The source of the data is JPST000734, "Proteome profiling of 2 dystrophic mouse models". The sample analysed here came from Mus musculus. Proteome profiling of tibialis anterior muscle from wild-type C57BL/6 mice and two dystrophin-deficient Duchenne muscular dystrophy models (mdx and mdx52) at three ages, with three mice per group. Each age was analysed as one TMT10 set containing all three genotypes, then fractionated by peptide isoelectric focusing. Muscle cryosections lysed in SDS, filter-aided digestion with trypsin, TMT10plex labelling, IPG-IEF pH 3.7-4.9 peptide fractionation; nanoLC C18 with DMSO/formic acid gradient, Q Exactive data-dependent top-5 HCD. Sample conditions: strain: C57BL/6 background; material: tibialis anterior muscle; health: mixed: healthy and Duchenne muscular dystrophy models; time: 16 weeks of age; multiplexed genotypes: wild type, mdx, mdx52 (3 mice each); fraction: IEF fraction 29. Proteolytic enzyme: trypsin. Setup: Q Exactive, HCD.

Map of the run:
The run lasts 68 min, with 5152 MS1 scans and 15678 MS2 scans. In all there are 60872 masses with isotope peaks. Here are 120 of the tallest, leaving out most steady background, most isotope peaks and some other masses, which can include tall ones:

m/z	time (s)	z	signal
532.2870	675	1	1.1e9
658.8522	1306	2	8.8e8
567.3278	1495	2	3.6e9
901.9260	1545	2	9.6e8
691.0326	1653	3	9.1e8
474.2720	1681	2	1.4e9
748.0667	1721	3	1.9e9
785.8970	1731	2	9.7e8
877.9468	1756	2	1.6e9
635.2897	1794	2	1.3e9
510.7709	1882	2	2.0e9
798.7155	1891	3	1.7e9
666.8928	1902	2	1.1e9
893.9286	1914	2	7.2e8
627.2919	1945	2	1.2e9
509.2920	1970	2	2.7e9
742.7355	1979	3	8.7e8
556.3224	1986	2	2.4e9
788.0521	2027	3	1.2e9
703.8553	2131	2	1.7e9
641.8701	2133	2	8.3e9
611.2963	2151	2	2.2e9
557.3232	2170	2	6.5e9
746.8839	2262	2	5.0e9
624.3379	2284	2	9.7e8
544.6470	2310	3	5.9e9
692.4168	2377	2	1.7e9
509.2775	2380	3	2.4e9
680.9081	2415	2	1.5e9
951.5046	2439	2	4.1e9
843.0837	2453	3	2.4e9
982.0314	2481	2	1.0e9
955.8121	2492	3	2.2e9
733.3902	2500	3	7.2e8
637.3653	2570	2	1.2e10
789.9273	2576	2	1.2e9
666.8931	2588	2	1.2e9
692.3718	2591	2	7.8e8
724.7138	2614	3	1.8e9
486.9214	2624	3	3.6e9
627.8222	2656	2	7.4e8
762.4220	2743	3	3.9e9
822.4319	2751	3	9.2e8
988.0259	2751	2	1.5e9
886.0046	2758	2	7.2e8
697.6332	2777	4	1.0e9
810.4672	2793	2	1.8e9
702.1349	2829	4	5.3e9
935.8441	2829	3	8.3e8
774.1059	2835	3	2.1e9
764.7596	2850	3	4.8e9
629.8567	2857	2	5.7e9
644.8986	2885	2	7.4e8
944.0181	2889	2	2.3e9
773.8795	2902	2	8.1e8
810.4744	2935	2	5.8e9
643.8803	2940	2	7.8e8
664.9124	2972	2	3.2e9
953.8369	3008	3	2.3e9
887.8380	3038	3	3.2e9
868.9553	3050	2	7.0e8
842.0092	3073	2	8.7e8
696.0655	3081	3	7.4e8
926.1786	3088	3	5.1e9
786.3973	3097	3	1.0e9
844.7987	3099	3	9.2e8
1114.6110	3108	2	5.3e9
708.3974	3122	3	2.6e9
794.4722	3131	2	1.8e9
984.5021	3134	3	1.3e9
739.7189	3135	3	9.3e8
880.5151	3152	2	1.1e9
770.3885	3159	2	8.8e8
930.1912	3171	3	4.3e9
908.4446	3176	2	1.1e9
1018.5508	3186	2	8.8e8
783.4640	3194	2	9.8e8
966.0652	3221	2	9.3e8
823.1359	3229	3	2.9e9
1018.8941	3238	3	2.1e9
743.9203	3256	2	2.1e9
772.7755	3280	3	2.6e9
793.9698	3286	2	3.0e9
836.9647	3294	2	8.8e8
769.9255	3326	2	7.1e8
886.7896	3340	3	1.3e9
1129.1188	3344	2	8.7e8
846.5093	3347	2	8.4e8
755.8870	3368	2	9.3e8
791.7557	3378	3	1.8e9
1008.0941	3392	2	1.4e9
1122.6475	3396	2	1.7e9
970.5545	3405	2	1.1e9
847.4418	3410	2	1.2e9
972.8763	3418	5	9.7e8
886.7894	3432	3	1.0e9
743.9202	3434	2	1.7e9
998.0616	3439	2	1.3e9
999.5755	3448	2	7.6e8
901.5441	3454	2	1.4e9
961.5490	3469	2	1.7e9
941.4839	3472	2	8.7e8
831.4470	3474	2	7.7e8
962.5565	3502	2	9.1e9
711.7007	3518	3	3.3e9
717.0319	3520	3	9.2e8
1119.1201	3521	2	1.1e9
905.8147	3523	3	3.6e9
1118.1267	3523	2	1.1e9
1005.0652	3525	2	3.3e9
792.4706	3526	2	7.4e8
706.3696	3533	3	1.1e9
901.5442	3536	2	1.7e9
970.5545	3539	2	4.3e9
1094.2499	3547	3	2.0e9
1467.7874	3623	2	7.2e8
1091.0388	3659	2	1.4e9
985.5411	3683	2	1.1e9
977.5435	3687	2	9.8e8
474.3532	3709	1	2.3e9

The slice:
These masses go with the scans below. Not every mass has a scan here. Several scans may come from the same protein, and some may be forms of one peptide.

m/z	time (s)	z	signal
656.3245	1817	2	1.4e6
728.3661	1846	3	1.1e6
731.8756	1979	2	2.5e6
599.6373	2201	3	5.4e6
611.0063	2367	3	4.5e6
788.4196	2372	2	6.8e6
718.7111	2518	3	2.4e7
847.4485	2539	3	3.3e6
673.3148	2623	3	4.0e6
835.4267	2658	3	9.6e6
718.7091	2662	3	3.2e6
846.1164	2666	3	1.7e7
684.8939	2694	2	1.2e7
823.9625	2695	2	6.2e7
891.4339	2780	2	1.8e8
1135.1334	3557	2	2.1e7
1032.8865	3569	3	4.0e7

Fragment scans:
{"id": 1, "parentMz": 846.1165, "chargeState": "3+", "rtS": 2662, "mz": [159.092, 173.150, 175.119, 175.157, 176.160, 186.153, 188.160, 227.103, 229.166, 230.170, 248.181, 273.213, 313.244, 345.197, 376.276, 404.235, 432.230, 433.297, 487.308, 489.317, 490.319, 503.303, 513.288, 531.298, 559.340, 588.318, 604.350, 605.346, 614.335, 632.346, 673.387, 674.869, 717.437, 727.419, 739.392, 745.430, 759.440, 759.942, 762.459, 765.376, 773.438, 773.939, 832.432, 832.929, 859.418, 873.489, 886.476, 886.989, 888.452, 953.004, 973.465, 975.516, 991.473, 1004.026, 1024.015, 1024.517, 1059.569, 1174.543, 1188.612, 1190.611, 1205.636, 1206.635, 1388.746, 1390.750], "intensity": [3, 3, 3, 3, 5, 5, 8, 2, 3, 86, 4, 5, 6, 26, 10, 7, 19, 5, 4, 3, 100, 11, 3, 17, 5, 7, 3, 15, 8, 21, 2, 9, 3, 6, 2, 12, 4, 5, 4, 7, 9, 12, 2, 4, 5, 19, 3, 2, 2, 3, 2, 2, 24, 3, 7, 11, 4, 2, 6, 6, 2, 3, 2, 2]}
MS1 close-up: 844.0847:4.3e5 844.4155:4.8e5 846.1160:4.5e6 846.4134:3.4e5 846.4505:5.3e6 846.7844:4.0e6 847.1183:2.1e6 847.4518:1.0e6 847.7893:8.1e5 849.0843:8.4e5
Marked peaks: y1 +K(+229.16) at 376.276, y2 +G at 433.297, y3 +G at 490.319, y4 +D at 605.346, y5 +C(+57.02) at 765.376, y7 +PE at 991.473, y8 2+ +K(+229.16) at 674.869, y9 2+ +E at 739.392, y10 2+ +W at 832.432, y12 2+ +LQ at 953.004, b1 +(+229.16)-D at 345.197, b2 +S at 432.230, b3 +V at 531.298, b4 +T at 632.346, b5 +L at 745.430, b6 +Q at 873.489, b7 +W at 1059.569, b8 +E at 1188.612, b9 2+ +K(+229.16) at 773.438, b13 2+ at 1024.015, y4-NH3 at 588.318, y7-H2O at 973.465, b3-H2O at 513.288, b4-H2O at 614.335, b5-H2O at 727.419, a2 at 404.235, a3 at 503.303, a4 at 604.350, a5 at 717.437, internal PE at 227.103, internal EK(+229.16) at 487.308, internal WEK(+229.16) at 673.387, Imm-W at 159.092, cleaved tag at 230.170, b9 2+ isotope at 773.939, y10 2+ isotope at 832.929, b13 2+ isotope at 1024.517
Match: (+229.16)-DSVTLQWEK(+229.16)PEC(+57.02)DGGK(+229.16) (high)

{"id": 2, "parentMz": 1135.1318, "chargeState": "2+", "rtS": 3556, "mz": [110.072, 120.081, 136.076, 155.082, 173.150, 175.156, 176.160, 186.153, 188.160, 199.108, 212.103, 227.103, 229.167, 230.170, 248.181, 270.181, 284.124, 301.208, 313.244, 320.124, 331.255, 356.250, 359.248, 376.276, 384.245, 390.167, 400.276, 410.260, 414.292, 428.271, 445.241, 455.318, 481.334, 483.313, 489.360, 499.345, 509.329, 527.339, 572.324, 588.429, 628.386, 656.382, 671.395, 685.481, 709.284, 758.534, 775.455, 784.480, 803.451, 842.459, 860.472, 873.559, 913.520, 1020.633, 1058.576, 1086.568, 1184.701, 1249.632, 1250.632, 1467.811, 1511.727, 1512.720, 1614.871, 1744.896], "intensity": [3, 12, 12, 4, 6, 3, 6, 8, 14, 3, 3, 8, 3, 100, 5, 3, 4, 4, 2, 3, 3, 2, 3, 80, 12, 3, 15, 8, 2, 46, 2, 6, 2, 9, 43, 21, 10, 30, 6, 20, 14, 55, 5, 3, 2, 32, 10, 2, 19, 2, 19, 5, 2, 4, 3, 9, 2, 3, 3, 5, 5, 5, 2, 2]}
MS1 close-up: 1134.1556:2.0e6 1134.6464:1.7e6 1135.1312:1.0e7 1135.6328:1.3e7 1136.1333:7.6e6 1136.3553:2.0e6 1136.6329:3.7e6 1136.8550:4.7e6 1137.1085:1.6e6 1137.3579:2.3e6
Marked peaks: y1 +K(+229.16) at 376.276, y2 +I at 489.360, y3 +V at 588.429, y5 +GL at 758.534, y6 +D at 873.559, y7 +F at 1020.633, b2 +(+229.16)-PT at 428.271, b3 +V at 527.339, b4 +E at 656.382, b5 +F at 803.451, b6 +G at 860.472, b8 +PE at 1086.568, b9 +Y at 1249.632, b11 +FD at 1511.727, y1-NH3 at 359.248, b2-H2O at 410.260, b3-H2O at 509.329, b6-H2O at 842.459, a2 at 400.276, a3 at 499.345, a4 at 628.386, a5 at 775.455, a8 at 1058.576, internal GP at 155.082, internal PE-CO at 199.108, internal PE at 227.103, internal GLV at 270.181, internal GPE at 284.124, internal FDG at 320.124, internal PEY at 390.167, internal PEYFDG at 709.284, Imm-F at 120.081, Imm-Y at 136.076, cleaved tag at 230.170, b9 isotope at 1250.632, b11 isotope at 1512.720
Match: (+229.16)-PTVEFGPEYFDGLVIK(+229.16) (high)

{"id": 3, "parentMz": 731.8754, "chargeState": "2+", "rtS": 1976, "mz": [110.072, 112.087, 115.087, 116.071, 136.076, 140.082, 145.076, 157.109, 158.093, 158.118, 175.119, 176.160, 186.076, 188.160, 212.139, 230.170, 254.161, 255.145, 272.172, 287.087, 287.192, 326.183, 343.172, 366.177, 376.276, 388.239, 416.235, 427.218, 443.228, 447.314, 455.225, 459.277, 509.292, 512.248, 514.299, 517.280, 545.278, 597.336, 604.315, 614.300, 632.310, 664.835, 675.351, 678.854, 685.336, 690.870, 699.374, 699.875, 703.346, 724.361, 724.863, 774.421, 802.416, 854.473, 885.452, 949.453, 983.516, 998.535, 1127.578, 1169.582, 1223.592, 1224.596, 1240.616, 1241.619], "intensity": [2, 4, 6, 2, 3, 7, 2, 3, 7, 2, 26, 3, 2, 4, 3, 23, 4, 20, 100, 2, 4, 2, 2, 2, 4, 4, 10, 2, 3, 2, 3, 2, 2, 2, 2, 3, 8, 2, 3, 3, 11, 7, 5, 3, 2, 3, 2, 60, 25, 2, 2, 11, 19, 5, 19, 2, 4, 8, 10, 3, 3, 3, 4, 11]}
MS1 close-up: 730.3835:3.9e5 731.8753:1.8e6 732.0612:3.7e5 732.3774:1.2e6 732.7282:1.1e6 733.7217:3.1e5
Marked peaks: y1 +R at 175.119, y2 +P at 272.172, y4 +LE at 514.299, b1 +(+229.16)-G at 287.192, b2 +E at 416.235, b3 +E at 545.278, b4 +S at 632.310, b5 +A at 703.346, b6 +V at 802.416, b7 +M(+15.99) at 949.453, y1-H2O at 157.109, y1-NH3 at 158.093, y2-H2O at 254.161, y2-NH3 at 255.145, y5-CH4SO at 597.336, y8-CH4SO at 854.473, y9-CH4SO at 983.516, b4-H2O at 614.300, b5-H2O at 685.336, b7-CH4SO at 885.452, b8-CH4SO at 998.535, b9-CH4SO at 1127.578, a2 at 388.239, a3 at 517.280, a4 at 604.315, a5 at 675.351, a6 at 774.421, precursor-CH4SO 2+ at 699.875, Imm-R-NH3 at 112.087, cleaved tag at 230.170
Match: (+229.16)-GEESAVM(+15.99)LEPR (high)

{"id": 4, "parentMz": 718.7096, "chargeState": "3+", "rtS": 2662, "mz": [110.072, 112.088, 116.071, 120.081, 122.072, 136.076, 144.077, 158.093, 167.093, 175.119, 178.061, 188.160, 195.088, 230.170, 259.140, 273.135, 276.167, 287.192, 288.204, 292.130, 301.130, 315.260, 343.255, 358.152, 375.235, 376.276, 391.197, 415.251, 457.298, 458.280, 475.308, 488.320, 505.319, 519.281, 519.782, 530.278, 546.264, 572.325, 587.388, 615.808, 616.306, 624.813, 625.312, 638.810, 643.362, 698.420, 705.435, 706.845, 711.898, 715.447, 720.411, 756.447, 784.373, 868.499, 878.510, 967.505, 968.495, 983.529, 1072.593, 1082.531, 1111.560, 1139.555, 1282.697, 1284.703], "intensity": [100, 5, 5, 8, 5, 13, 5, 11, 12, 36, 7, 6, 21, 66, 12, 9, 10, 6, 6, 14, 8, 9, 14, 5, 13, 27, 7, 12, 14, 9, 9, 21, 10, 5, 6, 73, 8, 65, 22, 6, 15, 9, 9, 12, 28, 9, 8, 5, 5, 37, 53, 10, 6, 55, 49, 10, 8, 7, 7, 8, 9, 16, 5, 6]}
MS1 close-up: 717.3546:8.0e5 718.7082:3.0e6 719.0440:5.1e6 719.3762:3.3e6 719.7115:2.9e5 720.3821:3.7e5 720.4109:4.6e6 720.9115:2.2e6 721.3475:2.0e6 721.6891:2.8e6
Marked peaks: y1 +R at 175.119, y2 +T at 276.167, y3 +V at 375.235, y4 +I at 488.320, y5 +V at 587.388, y6 +Q at 715.447, y7 +Y at 878.510, y9 +GH at 1072.593, b1 +(+229.16)-G at 287.192, b2 +Q at 415.251, b3 +D at 530.278, b4 +L at 643.362, b5 +I at 756.447, b7 +DN(-17.03) at 968.495, b8 +N at 1082.531, b9 +G at 1139.555, b10 2+ +H at 638.810, b12 2+ +YQ at 784.373, y1-NH3 at 158.093, y2-NH3 at 259.140, y6-NH3 at 698.420, a9 at 1111.560, internal GH-CO at 167.093, internal GH at 195.088, internal HY-CO at 273.135, internal YQ at 292.130, internal HY at 301.130, internal GHY at 358.152, internal YQV at 391.197, Imm-H at 110.072, Imm-R-NH3 at 112.088, Imm-Y at 136.076, cleaved tag at 230.170
Match: (+229.16)-GQDLIDN(-17.03)NGHYQVIVTR (low); alternatively (+229.16)-GQDLIDNN(-17.03)GHYQVIVTR (very low)

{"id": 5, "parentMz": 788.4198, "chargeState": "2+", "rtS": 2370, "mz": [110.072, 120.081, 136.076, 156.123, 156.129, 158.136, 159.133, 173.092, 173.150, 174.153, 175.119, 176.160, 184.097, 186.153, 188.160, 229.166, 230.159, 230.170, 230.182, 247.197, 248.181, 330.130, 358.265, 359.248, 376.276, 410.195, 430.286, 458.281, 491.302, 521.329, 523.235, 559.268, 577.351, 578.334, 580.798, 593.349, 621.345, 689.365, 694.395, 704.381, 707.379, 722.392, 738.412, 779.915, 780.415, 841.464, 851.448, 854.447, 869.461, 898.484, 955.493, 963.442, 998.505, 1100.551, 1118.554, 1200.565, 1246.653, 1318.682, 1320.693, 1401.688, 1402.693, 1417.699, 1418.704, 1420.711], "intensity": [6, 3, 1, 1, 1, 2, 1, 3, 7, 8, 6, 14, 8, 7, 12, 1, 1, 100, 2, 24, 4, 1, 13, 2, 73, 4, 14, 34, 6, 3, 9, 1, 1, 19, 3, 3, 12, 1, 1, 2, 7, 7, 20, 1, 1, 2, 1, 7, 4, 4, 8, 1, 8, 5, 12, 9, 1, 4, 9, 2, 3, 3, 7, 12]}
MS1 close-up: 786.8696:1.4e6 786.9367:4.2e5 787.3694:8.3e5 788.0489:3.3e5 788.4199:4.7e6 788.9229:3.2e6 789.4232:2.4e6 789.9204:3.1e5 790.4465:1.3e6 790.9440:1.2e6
Marked peaks: y1 +K(+229.16) at 376.276, y2 +D at 491.302, y3 +S at 578.334, y4 +E at 707.379, y5 +F at 854.447, y6 +T at 955.493, y7 +Y at 1118.554, b1 +(+229.16)-K(+100.02) at 458.281, b2 +Y at 621.345, b3 +T at 722.392, b4 +F at 869.461, b5 +E at 998.505, b7 +SD at 1200.565, y1-H2O at 358.265, y1-NH3 at 359.248, y4-H2O at 689.365, y7-H2O at 1100.551, b3-H2O at 704.381, b4-H2O at 851.448, a1 at 430.286, a2 at 593.349, a3 at 694.395, a4 at 841.464, Imm-F at 120.081, Imm-Y at 136.076, cleaved tag at 230.170
Match: (+229.16)-K(+100.02)YTFESDK(+229.16) (fairly high)

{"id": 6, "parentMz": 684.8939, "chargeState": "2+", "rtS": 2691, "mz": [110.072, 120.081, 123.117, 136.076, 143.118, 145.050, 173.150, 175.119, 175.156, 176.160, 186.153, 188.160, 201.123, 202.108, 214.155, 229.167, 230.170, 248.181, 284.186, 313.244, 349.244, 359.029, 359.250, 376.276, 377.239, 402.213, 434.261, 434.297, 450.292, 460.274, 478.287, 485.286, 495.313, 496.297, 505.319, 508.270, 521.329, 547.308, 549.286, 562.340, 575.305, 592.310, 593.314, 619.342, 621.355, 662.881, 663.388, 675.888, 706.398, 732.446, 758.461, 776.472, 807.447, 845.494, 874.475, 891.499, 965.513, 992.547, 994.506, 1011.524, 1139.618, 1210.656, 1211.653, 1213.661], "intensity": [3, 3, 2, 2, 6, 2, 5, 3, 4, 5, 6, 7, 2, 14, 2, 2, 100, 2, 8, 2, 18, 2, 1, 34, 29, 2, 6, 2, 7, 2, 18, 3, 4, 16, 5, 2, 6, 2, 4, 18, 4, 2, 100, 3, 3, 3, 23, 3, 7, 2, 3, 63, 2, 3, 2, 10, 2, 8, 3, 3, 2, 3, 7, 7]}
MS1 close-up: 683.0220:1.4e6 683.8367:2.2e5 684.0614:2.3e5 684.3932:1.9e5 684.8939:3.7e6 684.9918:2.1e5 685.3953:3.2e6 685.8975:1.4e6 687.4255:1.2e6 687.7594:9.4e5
Marked peaks: y1 +K(+229.16) at 376.276, y2 +E at 505.319, y3 +G at 562.340, y4 +T at 663.388, y5 +I at 776.472, y6 +N(+0.98) at 891.499, y7 +T at 992.547, b1 +(+229.16)-F at 377.239, b2 +T at 478.287, b3 +N(+0.98) at 593.314, b4 +I at 706.398, b5 +T at 807.447, y1-NH3 at 359.250, y5-H2O at 758.461, y6-NH3 at 874.475, b2-H2O at 460.274, b3-H2O at 575.305, a1 at 349.244, a2 at 450.292, precursor-H2O 2+ at 675.888, Imm-F at 120.081, cleaved tag at 230.170
Match: (+229.16)-FTN(+0.98)ITGEK(+229.16) (high)

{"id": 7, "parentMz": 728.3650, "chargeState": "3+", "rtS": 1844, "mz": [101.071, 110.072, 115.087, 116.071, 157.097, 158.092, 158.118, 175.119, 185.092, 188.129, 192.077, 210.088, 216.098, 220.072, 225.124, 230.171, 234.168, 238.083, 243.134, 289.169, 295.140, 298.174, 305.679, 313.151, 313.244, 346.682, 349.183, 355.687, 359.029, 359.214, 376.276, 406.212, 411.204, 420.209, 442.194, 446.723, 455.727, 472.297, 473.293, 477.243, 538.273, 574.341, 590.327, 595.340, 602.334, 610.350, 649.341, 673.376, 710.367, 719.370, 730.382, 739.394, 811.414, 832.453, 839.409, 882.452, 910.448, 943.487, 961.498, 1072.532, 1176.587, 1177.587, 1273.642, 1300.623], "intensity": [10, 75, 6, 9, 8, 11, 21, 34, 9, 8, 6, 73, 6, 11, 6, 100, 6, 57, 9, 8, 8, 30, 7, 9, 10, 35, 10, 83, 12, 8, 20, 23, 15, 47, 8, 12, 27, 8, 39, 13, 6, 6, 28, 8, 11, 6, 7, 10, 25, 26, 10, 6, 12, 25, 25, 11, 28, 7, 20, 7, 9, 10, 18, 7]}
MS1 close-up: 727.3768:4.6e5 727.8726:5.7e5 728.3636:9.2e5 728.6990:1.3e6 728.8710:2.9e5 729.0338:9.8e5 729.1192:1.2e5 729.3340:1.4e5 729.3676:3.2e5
Marked peaks: y1 +R at 175.119, y3 +SS at 349.183, y4 +Q at 477.243, y5 +L at 590.327, y6 +E at 719.370, y7 +L at 832.453, y8 +E at 961.498, y10 +SQ at 1176.587, y11 +P at 1273.642, b2 +(+229.16)-HK(+100.02) at 595.340, b2 2+ at 298.174, b3 +D at 710.367, b3 2+ at 355.687, b4 +E at 839.409, b4 2+ at 420.209, b5 +A at 910.448, b5 2+ at 455.727, y1-NH3 at 158.092, y8-H2O at 943.487, y9-NH3 at 1072.532, b2-H2O 2+ at 289.169, b3-H2O 2+ at 346.682, b4-H2O 2+ at 411.204, b5-H2O 2+ at 446.723, a4 at 811.414, a5 at 882.452, internal PS-CO at 157.097, internal PS at 185.092, internal SQ at 216.098, internal EL-H2O at 225.124, internal EL at 243.134, internal PSQ-H2O at 295.140, internal PSQ at 313.151, internal PSQE at 442.194, Imm-Q at 101.071, Imm-H at 110.072, cleaved tag at 230.171, y10 isotope at 1177.587
Match: (+229.16)-HK(+100.02)DEAPSQELELQSSR (fairly high)

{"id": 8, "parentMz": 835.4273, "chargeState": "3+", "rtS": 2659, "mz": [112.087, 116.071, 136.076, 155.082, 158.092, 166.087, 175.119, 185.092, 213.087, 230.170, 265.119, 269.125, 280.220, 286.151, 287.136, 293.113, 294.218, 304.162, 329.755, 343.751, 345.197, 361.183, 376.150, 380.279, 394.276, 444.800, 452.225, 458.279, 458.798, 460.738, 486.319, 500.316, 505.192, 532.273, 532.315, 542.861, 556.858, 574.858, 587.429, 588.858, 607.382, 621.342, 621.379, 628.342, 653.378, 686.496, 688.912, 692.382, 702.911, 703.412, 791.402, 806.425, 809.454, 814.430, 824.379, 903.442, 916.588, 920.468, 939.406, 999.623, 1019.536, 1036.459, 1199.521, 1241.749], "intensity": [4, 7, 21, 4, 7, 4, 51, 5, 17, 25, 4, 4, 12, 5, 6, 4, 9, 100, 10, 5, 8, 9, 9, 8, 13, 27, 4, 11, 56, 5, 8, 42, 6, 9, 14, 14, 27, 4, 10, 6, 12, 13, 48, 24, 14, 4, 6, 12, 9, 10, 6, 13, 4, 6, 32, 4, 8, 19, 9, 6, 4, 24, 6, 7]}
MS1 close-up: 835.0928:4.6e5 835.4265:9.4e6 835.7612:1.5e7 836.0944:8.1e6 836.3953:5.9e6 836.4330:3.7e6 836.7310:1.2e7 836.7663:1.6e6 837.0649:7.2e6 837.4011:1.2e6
Marked peaks: y1 +R at 175.119, y2 +E at 304.162, y4 +LD at 532.273, y6 +YE at 824.379, y7 +D at 939.406, y8 +P at 1036.459, y9 +Y at 1199.521, b1 +(+229.16)-K(+229.16) at 587.429, b1 2+ at 294.218, b2 +V at 686.496, b2 2+ at 343.751, b3 2+ +T at 394.276, b4 +E at 916.588, b4 2+ at 458.798, b5 2+ +M(+15.99) at 532.315, b6 2+ +L at 588.858, b7 2+ +E at 653.378, y1-NH3 at 158.092, y2-H2O at 286.151, y2-NH3 at 287.136, b5-CH4SO at 999.623, b7-CH4SO at 1241.749, internal PD-CO at 185.092, internal PD at 213.087, internal EY-CO at 265.119, internal EY at 293.113, internal YPD at 376.150, internal EYPD at 505.192, Imm-R-NH3 at 112.087, Imm-Y at 136.076, cleaved tag at 230.170
Match: (+229.16)-K(+229.16)VTEM(+15.99)LEYPDYELDER (high)

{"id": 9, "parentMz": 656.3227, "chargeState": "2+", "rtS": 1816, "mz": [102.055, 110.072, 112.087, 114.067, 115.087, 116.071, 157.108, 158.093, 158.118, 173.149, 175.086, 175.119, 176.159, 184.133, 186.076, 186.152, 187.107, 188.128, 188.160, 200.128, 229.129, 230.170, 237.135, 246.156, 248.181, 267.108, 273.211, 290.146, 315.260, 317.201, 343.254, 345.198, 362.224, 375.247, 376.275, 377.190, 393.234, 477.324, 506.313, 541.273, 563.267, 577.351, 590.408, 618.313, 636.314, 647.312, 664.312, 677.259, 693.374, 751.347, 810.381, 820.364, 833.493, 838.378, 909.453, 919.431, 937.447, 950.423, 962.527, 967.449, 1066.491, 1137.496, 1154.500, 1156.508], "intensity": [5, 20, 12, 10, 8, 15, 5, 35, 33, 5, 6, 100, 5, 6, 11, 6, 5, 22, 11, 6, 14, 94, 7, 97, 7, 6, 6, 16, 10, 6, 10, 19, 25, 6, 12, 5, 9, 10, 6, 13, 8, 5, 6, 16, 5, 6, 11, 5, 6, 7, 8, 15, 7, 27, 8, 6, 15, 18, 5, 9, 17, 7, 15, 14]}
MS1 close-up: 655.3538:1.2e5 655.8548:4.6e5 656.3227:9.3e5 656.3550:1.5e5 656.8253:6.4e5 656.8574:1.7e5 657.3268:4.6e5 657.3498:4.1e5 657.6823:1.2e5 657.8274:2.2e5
Marked peaks: y1 +R at 175.119, y2 +A at 246.156, y8 at 967.449, b1 +(+229.16)-D at 345.198, b2 +W(+31.99) at 563.267, b3 +T at 664.312, b4 +S at 751.347, b5 +S at 838.378, b6 +V at 937.447, b7 +E at 1066.491, y1-H2O at 157.108, y1-NH3 at 158.093, y2-NH3 at 229.129, y8-NH3 at 950.423, b5-H2O at 820.364, b6-H2O at 919.431, a1 at 317.201, a3 at 636.314, a5 at 810.381, a6 at 909.453, precursor-H2O 2+ at 647.312, internal SV at 187.107, Imm-E at 102.055, Imm-R-NH3 at 112.087, cleaved tag at 230.170
Match: (+229.16)-DW(+31.99)TSSVEAR (fairly high)

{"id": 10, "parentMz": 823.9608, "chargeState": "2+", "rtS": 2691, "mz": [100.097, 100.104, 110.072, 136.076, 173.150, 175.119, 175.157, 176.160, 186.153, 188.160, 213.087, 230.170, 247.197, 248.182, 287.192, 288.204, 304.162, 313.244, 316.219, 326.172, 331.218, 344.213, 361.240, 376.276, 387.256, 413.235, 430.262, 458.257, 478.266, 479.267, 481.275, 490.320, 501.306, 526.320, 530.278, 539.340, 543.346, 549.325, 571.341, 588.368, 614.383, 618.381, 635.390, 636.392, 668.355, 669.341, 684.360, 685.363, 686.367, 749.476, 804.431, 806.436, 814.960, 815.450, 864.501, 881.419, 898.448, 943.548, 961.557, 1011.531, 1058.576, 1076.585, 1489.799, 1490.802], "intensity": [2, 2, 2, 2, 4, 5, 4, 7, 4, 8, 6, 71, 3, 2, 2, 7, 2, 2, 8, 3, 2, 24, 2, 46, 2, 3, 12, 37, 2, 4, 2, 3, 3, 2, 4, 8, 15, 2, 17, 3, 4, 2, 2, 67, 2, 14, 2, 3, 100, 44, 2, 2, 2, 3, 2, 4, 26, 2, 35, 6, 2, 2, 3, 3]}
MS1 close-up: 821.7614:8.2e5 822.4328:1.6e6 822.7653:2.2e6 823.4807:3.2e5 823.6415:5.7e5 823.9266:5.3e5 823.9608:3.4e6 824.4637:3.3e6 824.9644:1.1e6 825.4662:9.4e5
Marked peaks: y1 +K(+229.16) at 376.276, y2 +Y at 539.340, y3 +P at 636.392, y4 +L at 749.476, y5 +D at 864.501, y6 +P at 961.557, y7 +D at 1076.585, b1 +(+229.16)-N at 344.213, b2 +N at 458.257, b3 +L at 571.341, b4 +D at 686.367, b6 +PD at 898.448, b7 +L at 1011.531, y3-H2O at 618.381, y6-H2O at 943.548, y7-H2O at 1058.576, y7-NH3 2+ at 530.278, b4-H2O at 668.355, b4-NH3 at 669.341, b6-NH3 at 881.419, a1 at 316.219, a2 at 430.262, a3 at 543.346, precursor-H2O 2+ at 814.960, precursor-NH3 2+ at 815.450, internal DP at 213.087, internal LDP at 326.172, Imm-Y at 136.076, cleaved tag at 230.170
Match: (+229.16)-NNLDPDLPYK(+229.16) (high)

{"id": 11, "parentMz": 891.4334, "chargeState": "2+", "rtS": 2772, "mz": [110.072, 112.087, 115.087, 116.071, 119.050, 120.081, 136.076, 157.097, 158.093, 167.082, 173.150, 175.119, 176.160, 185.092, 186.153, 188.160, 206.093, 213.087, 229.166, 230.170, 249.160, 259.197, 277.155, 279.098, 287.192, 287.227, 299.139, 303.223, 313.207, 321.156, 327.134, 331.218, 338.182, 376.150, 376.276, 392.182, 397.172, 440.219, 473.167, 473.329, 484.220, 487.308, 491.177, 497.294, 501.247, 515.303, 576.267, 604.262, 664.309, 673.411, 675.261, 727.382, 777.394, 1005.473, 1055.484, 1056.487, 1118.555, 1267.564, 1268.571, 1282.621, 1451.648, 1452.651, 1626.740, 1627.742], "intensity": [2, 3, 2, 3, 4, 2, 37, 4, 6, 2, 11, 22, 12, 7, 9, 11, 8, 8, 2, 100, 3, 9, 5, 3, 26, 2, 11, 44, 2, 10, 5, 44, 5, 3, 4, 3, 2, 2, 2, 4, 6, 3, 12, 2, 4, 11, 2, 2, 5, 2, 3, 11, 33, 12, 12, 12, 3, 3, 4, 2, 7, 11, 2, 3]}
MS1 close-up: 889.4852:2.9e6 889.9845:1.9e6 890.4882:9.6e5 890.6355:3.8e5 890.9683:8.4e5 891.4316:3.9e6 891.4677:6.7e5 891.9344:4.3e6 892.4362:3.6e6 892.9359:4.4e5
Marked peaks: y1 +R at 175.119, y2 +Y at 338.182, y3 +Y at 501.247, y4 +Y at 664.309, y5 +L at 777.394, y7 +YD at 1055.484, y9 +PD at 1267.564, y11 +PS at 1451.648, b1 +(+229.16)-T at 331.218, b3 +PS at 515.303, b5 +PD at 727.382, b7 +YD at 1005.473, b8 +L at 1118.555, y1-NH3 at 158.093, y2-NH3 at 321.156, y3-NH3 at 484.220, b3-H2O at 497.294, a1 at 303.223, a3 at 487.308, internal PS-CO at 157.097, internal PS-H2O at 167.082, internal PS at 185.092, internal PD at 213.087, internal LY-CO at 249.160, internal LY at 277.155, internal DY at 279.098, internal YY-CO at 299.139, internal YY at 327.134, internal PDY at 376.150, internal YDL at 392.182, internal PSPD at 397.172, internal LYY at 440.219, internal PDYD at 491.177, internal PDYDL at 604.262, internal PSPDYD at 675.261, Imm-R-NH3 at 112.087, Imm-Y at 136.076, cleaved tag at 230.170, y7 isotope at 1056.487, y9 isotope at 1268.571, y11 isotope at 1452.651
Match: (+229.16)-TPSPDYDLYYYR (high)

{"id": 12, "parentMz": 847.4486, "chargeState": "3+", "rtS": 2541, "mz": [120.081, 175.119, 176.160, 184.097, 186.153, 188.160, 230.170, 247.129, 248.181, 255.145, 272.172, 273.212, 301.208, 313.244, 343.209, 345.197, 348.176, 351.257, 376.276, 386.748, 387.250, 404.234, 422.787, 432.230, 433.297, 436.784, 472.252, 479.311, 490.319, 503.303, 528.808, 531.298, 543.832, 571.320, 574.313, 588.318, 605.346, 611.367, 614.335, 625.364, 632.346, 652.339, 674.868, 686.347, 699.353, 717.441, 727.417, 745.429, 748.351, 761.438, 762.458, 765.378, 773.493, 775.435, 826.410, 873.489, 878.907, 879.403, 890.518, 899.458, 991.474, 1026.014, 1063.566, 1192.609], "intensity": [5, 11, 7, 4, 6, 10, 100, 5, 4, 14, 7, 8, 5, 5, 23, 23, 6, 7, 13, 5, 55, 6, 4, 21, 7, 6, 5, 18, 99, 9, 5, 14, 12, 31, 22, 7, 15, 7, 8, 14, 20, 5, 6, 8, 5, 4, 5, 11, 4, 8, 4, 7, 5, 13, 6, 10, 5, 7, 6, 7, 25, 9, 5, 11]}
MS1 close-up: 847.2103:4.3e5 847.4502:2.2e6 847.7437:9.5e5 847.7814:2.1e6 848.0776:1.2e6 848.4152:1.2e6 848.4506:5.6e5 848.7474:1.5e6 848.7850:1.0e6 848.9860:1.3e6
Relative to scan 1, the neutral mass is about 4.00 Da heavier. The peaks in common include scan 1's b6, y1, y2, y3, y4, y5, y7 and y8 2+. Moved by the same mass, divided by the ion's charge: scan 1's b7 to 1063.566, b8 to 1192.609, b9 2+ to 775.435, b13 2+ to 1026.014.
Marked peaks: y1 +K(+229.16) at 376.276, y2 +G at 433.297, y3 +G at 490.319, y4 +D at 605.346, y5 +C(+57.02) at 765.378, y7 +PE at 991.474, y8 2+ +K(+229.16) at 674.868, b1 +(+229.16)-D at 345.197, b2 +S at 432.230, b3 +V at 531.298, b4 +T at 632.346, b5 +L at 745.429, b6 +Q at 873.489, b7 +W(+3.99) at 1063.566, b8 +E at 1192.609, b9 2+ +K(+229.16) at 775.435, b13 2+ at 1026.014, y4-NH3 at 588.318, y5-NH3 at 748.351, b4-H2O at 614.335, b5-H2O at 727.417, a2 at 404.234, a3 at 503.303, cleaved tag at 230.170
Match: (+229.16)-DSVTLQW(+3.99)EK(+229.16)PEC(+57.02)DGGK(+229.16) (fairly high)

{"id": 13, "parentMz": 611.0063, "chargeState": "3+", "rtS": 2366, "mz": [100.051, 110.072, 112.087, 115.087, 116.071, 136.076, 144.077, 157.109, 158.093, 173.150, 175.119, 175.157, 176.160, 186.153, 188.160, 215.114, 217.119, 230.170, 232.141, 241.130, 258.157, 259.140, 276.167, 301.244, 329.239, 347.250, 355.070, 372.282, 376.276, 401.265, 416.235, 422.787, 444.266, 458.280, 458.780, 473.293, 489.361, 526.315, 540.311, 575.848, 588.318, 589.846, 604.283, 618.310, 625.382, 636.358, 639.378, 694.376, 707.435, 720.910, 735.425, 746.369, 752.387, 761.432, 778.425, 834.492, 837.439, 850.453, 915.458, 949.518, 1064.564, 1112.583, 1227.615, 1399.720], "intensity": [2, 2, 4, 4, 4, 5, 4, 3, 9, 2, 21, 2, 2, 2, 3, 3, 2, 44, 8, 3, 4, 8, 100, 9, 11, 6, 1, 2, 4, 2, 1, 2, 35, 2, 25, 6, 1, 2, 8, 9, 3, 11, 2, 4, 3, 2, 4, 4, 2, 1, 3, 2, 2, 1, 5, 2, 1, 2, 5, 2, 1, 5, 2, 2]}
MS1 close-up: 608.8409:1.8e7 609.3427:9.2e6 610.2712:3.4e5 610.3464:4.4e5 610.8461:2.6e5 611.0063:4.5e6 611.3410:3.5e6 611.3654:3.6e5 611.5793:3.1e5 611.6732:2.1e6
Marked peaks: y1 +R at 175.119, y2 +T at 276.167, y6 at 752.387, y7 +Y at 915.458, y9 2+ +K(+229.16)D at 694.376, b1 +(+229.16)-V at 329.239, b2 +N(+0.98) at 444.266, b3 2+ +K(+229.16) at 401.265, b4 2+ +D at 458.780, b5 2+ +Y at 540.311, b6 2+ +V at 589.846, b7 2+ +V at 639.378, b8 2+ +Y at 720.910, b9 2+ +D at 778.425, y1-H2O at 157.109, y1-NH3 at 158.093, y2-H2O at 258.157, y2-NH3 at 259.140, a1 at 301.244, internal N(+0.98)K(+229.16) at 473.293, internal N(+0.98)K(+229.16)D at 588.318, internal K(+229.16)DY at 636.358, internal K(+229.16)DYV at 735.425, Imm-R-NH3 at 112.087, Imm-Y at 136.076, cleaved tag at 230.170
Match: (+229.16)-VN(+0.98)K(+229.16)DYVVYDTR (high)

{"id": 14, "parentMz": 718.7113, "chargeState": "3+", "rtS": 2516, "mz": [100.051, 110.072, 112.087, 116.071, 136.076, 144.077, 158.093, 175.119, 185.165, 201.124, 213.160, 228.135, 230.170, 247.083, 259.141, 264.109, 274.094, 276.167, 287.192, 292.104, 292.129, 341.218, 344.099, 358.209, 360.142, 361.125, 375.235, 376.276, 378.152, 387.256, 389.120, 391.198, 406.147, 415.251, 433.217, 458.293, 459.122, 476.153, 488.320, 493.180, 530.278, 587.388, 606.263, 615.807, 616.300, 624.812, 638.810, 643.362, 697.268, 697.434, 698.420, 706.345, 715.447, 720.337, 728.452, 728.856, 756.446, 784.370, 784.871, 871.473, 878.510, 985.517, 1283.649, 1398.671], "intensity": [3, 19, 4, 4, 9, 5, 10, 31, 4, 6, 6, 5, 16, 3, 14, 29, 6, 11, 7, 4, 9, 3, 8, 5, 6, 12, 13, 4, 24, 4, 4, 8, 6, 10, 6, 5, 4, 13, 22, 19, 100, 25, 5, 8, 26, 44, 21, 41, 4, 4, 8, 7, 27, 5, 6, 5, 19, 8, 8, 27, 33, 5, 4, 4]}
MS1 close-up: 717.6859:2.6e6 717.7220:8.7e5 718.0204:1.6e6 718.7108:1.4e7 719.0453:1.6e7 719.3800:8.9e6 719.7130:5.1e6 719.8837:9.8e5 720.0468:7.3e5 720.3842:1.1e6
Marked peaks: y1 +R at 175.119, y2 +T at 276.167, y3 +V at 375.235, y4 +I at 488.320, y5 +V at 587.388, y6 +Q at 715.447, y7 +Y at 878.510, y11 at 1283.649, y12 +D at 1398.671, b1 +(+229.16)-G at 287.192, b2 +Q at 415.251, b3 +D at 530.278, b4 +L at 643.362, b5 +I at 756.446, b6 +D at 871.473, b7 +N at 985.517, b10 2+ +N(-17.03)GH at 638.810, b11 2+ +Y at 720.337, b12 2+ +Q at 784.370, y1-NH3 at 158.093, y2-NH3 at 259.141, y3-NH3 at 358.209, y6-H2O at 697.434, y6-NH3 at 698.420, a2 at 387.256, a5 at 728.452, internal VI-CO at 185.165, internal VT at 201.124, internal VI at 213.160, internal QV at 228.135, internal N(-17.03)GH at 292.104, internal YQ at 292.129, internal QVI at 341.218, internal YQV at 391.198, internal NN(-17.03)GH at 406.147, Imm-H at 110.072, Imm-R-NH3 at 112.087, Imm-Y at 136.076, cleaved tag at 230.170, b12 2+ isotope at 784.871
Match: (+229.16)-GQDLIDNN(-17.03)GHYQVIVTR (medium)

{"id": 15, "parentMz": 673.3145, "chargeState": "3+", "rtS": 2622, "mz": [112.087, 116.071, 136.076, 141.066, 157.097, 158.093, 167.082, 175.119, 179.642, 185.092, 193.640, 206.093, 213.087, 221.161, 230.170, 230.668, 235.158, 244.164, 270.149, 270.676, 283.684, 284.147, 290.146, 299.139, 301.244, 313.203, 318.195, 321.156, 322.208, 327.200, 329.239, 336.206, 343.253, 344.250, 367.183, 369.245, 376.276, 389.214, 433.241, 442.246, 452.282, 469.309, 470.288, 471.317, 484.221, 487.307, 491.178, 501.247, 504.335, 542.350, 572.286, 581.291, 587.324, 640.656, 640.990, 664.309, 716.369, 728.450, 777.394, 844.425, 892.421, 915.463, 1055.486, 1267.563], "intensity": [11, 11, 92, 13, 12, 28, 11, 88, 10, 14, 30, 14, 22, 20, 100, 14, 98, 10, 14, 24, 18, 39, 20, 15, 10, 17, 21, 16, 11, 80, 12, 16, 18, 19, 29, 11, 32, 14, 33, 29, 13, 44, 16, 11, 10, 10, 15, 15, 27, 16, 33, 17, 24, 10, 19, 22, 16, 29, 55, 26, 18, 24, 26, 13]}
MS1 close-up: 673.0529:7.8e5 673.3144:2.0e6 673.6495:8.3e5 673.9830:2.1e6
Relative to scan 11, this peptide measures about 236.07 Da heavier. Shared peaks include scan 11's y1, y3, y4, y5, y7 and y9.
Marked peaks: y1 +R at 175.119, y3 +YY at 501.247, y4 +Y at 664.309, y5 +L at 777.394, y6 +D at 892.421, y7 +Y at 1055.486, y9 +PD at 1267.563, b1 2+ +(+229.16)-R at 193.640, b2 2+ +T(+79.97) at 284.147, y1-NH3 at 158.093, y2-NH3 at 321.156, y3-NH3 at 484.221, b2-H3PO4 at 469.309, b2-H3PO4 2+ at 235.158, b3-H3PO4 2+ at 283.684, b4-H3PO4 2+ at 327.200, b4-H2O 2+ at 367.183, b6-H3PO4 2+ at 433.241, b8-H3PO4 2+ at 572.286, precursor-H3PO4 3+ at 640.656, internal PS-CO at 157.097, internal PS-H2O at 167.082, internal PS at 185.092, internal PD at 213.087, internal PDYD at 491.178, Imm-R-NH3 at 112.087, Imm-Y at 136.076, cleaved tag at 230.170, precursor-H3PO4 3+ isotope at 640.990
Match: (+229.16)-RT(+79.97)PSPDYDLYYYR (high)

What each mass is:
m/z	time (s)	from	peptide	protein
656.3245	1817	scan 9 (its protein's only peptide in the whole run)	(+229.16)-DW(+31.99)TSSVEAR	Tnks1bp1 (rests on one peptide)
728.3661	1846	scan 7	(+229.16)-HK(+100.02)DEAPSQELELQSSR	Svil
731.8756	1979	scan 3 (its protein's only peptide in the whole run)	(+229.16)-GEESAVM(+15.99)LEPR	Cpq (rests on one peptide)
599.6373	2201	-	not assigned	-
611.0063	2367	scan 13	(+229.16)-VN(+0.98)K(+229.16)DYVVYDTR	Ttn
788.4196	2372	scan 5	(+229.16)-K(+100.02)YTFESDK(+229.16)	Ttn
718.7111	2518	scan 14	(+229.16)-GQDLIDNN(-17.03)GHYQVIVTR (uncertain)	Ttn, if the peptide is right
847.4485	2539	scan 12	(+229.16)-DSVTLQW(+3.99)EK(+229.16)PEC(+57.02)DGGK(+229.16)	Ttn
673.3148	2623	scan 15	(+229.16)-RT(+79.97)PSPDYDLYYYR	Ttn
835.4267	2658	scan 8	(+229.16)-K(+229.16)VTEM(+15.99)LEYPDYELDER	Ttn
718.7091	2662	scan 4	(+229.16)-GQDLIDN(-17.03)NGHYQVIVTR (uncertain)	Ttn, if the peptide is right
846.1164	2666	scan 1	(+229.16)-DSVTLQWEK(+229.16)PEC(+57.02)DGGK(+229.16)	Ttn
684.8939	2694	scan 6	(+229.16)-FTN(+0.98)ITGEK(+229.16)	Ttn
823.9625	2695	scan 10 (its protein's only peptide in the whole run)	(+229.16)-NNLDPDLPYK(+229.16)	Dhrs7 (rests on one peptide)
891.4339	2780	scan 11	(+229.16)-TPSPDYDLYYYR	Ttn
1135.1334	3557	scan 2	(+229.16)-PTVEFGPEYFDGLVIK(+229.16)	Ttn
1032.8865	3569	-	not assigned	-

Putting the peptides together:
- Scans 1, 2, 5, 6, 8, 11, 12, 13 and 15: 8 peptides of Titin (Ttn, A2ASS6). These scans cover residues 29745-29760, 29850-29857, 31078-31088, 31915-31930, 32234-32249, 33526-33533 and 33858-33870 of its 35213 residues. Scans 4 and 14 may belong here too.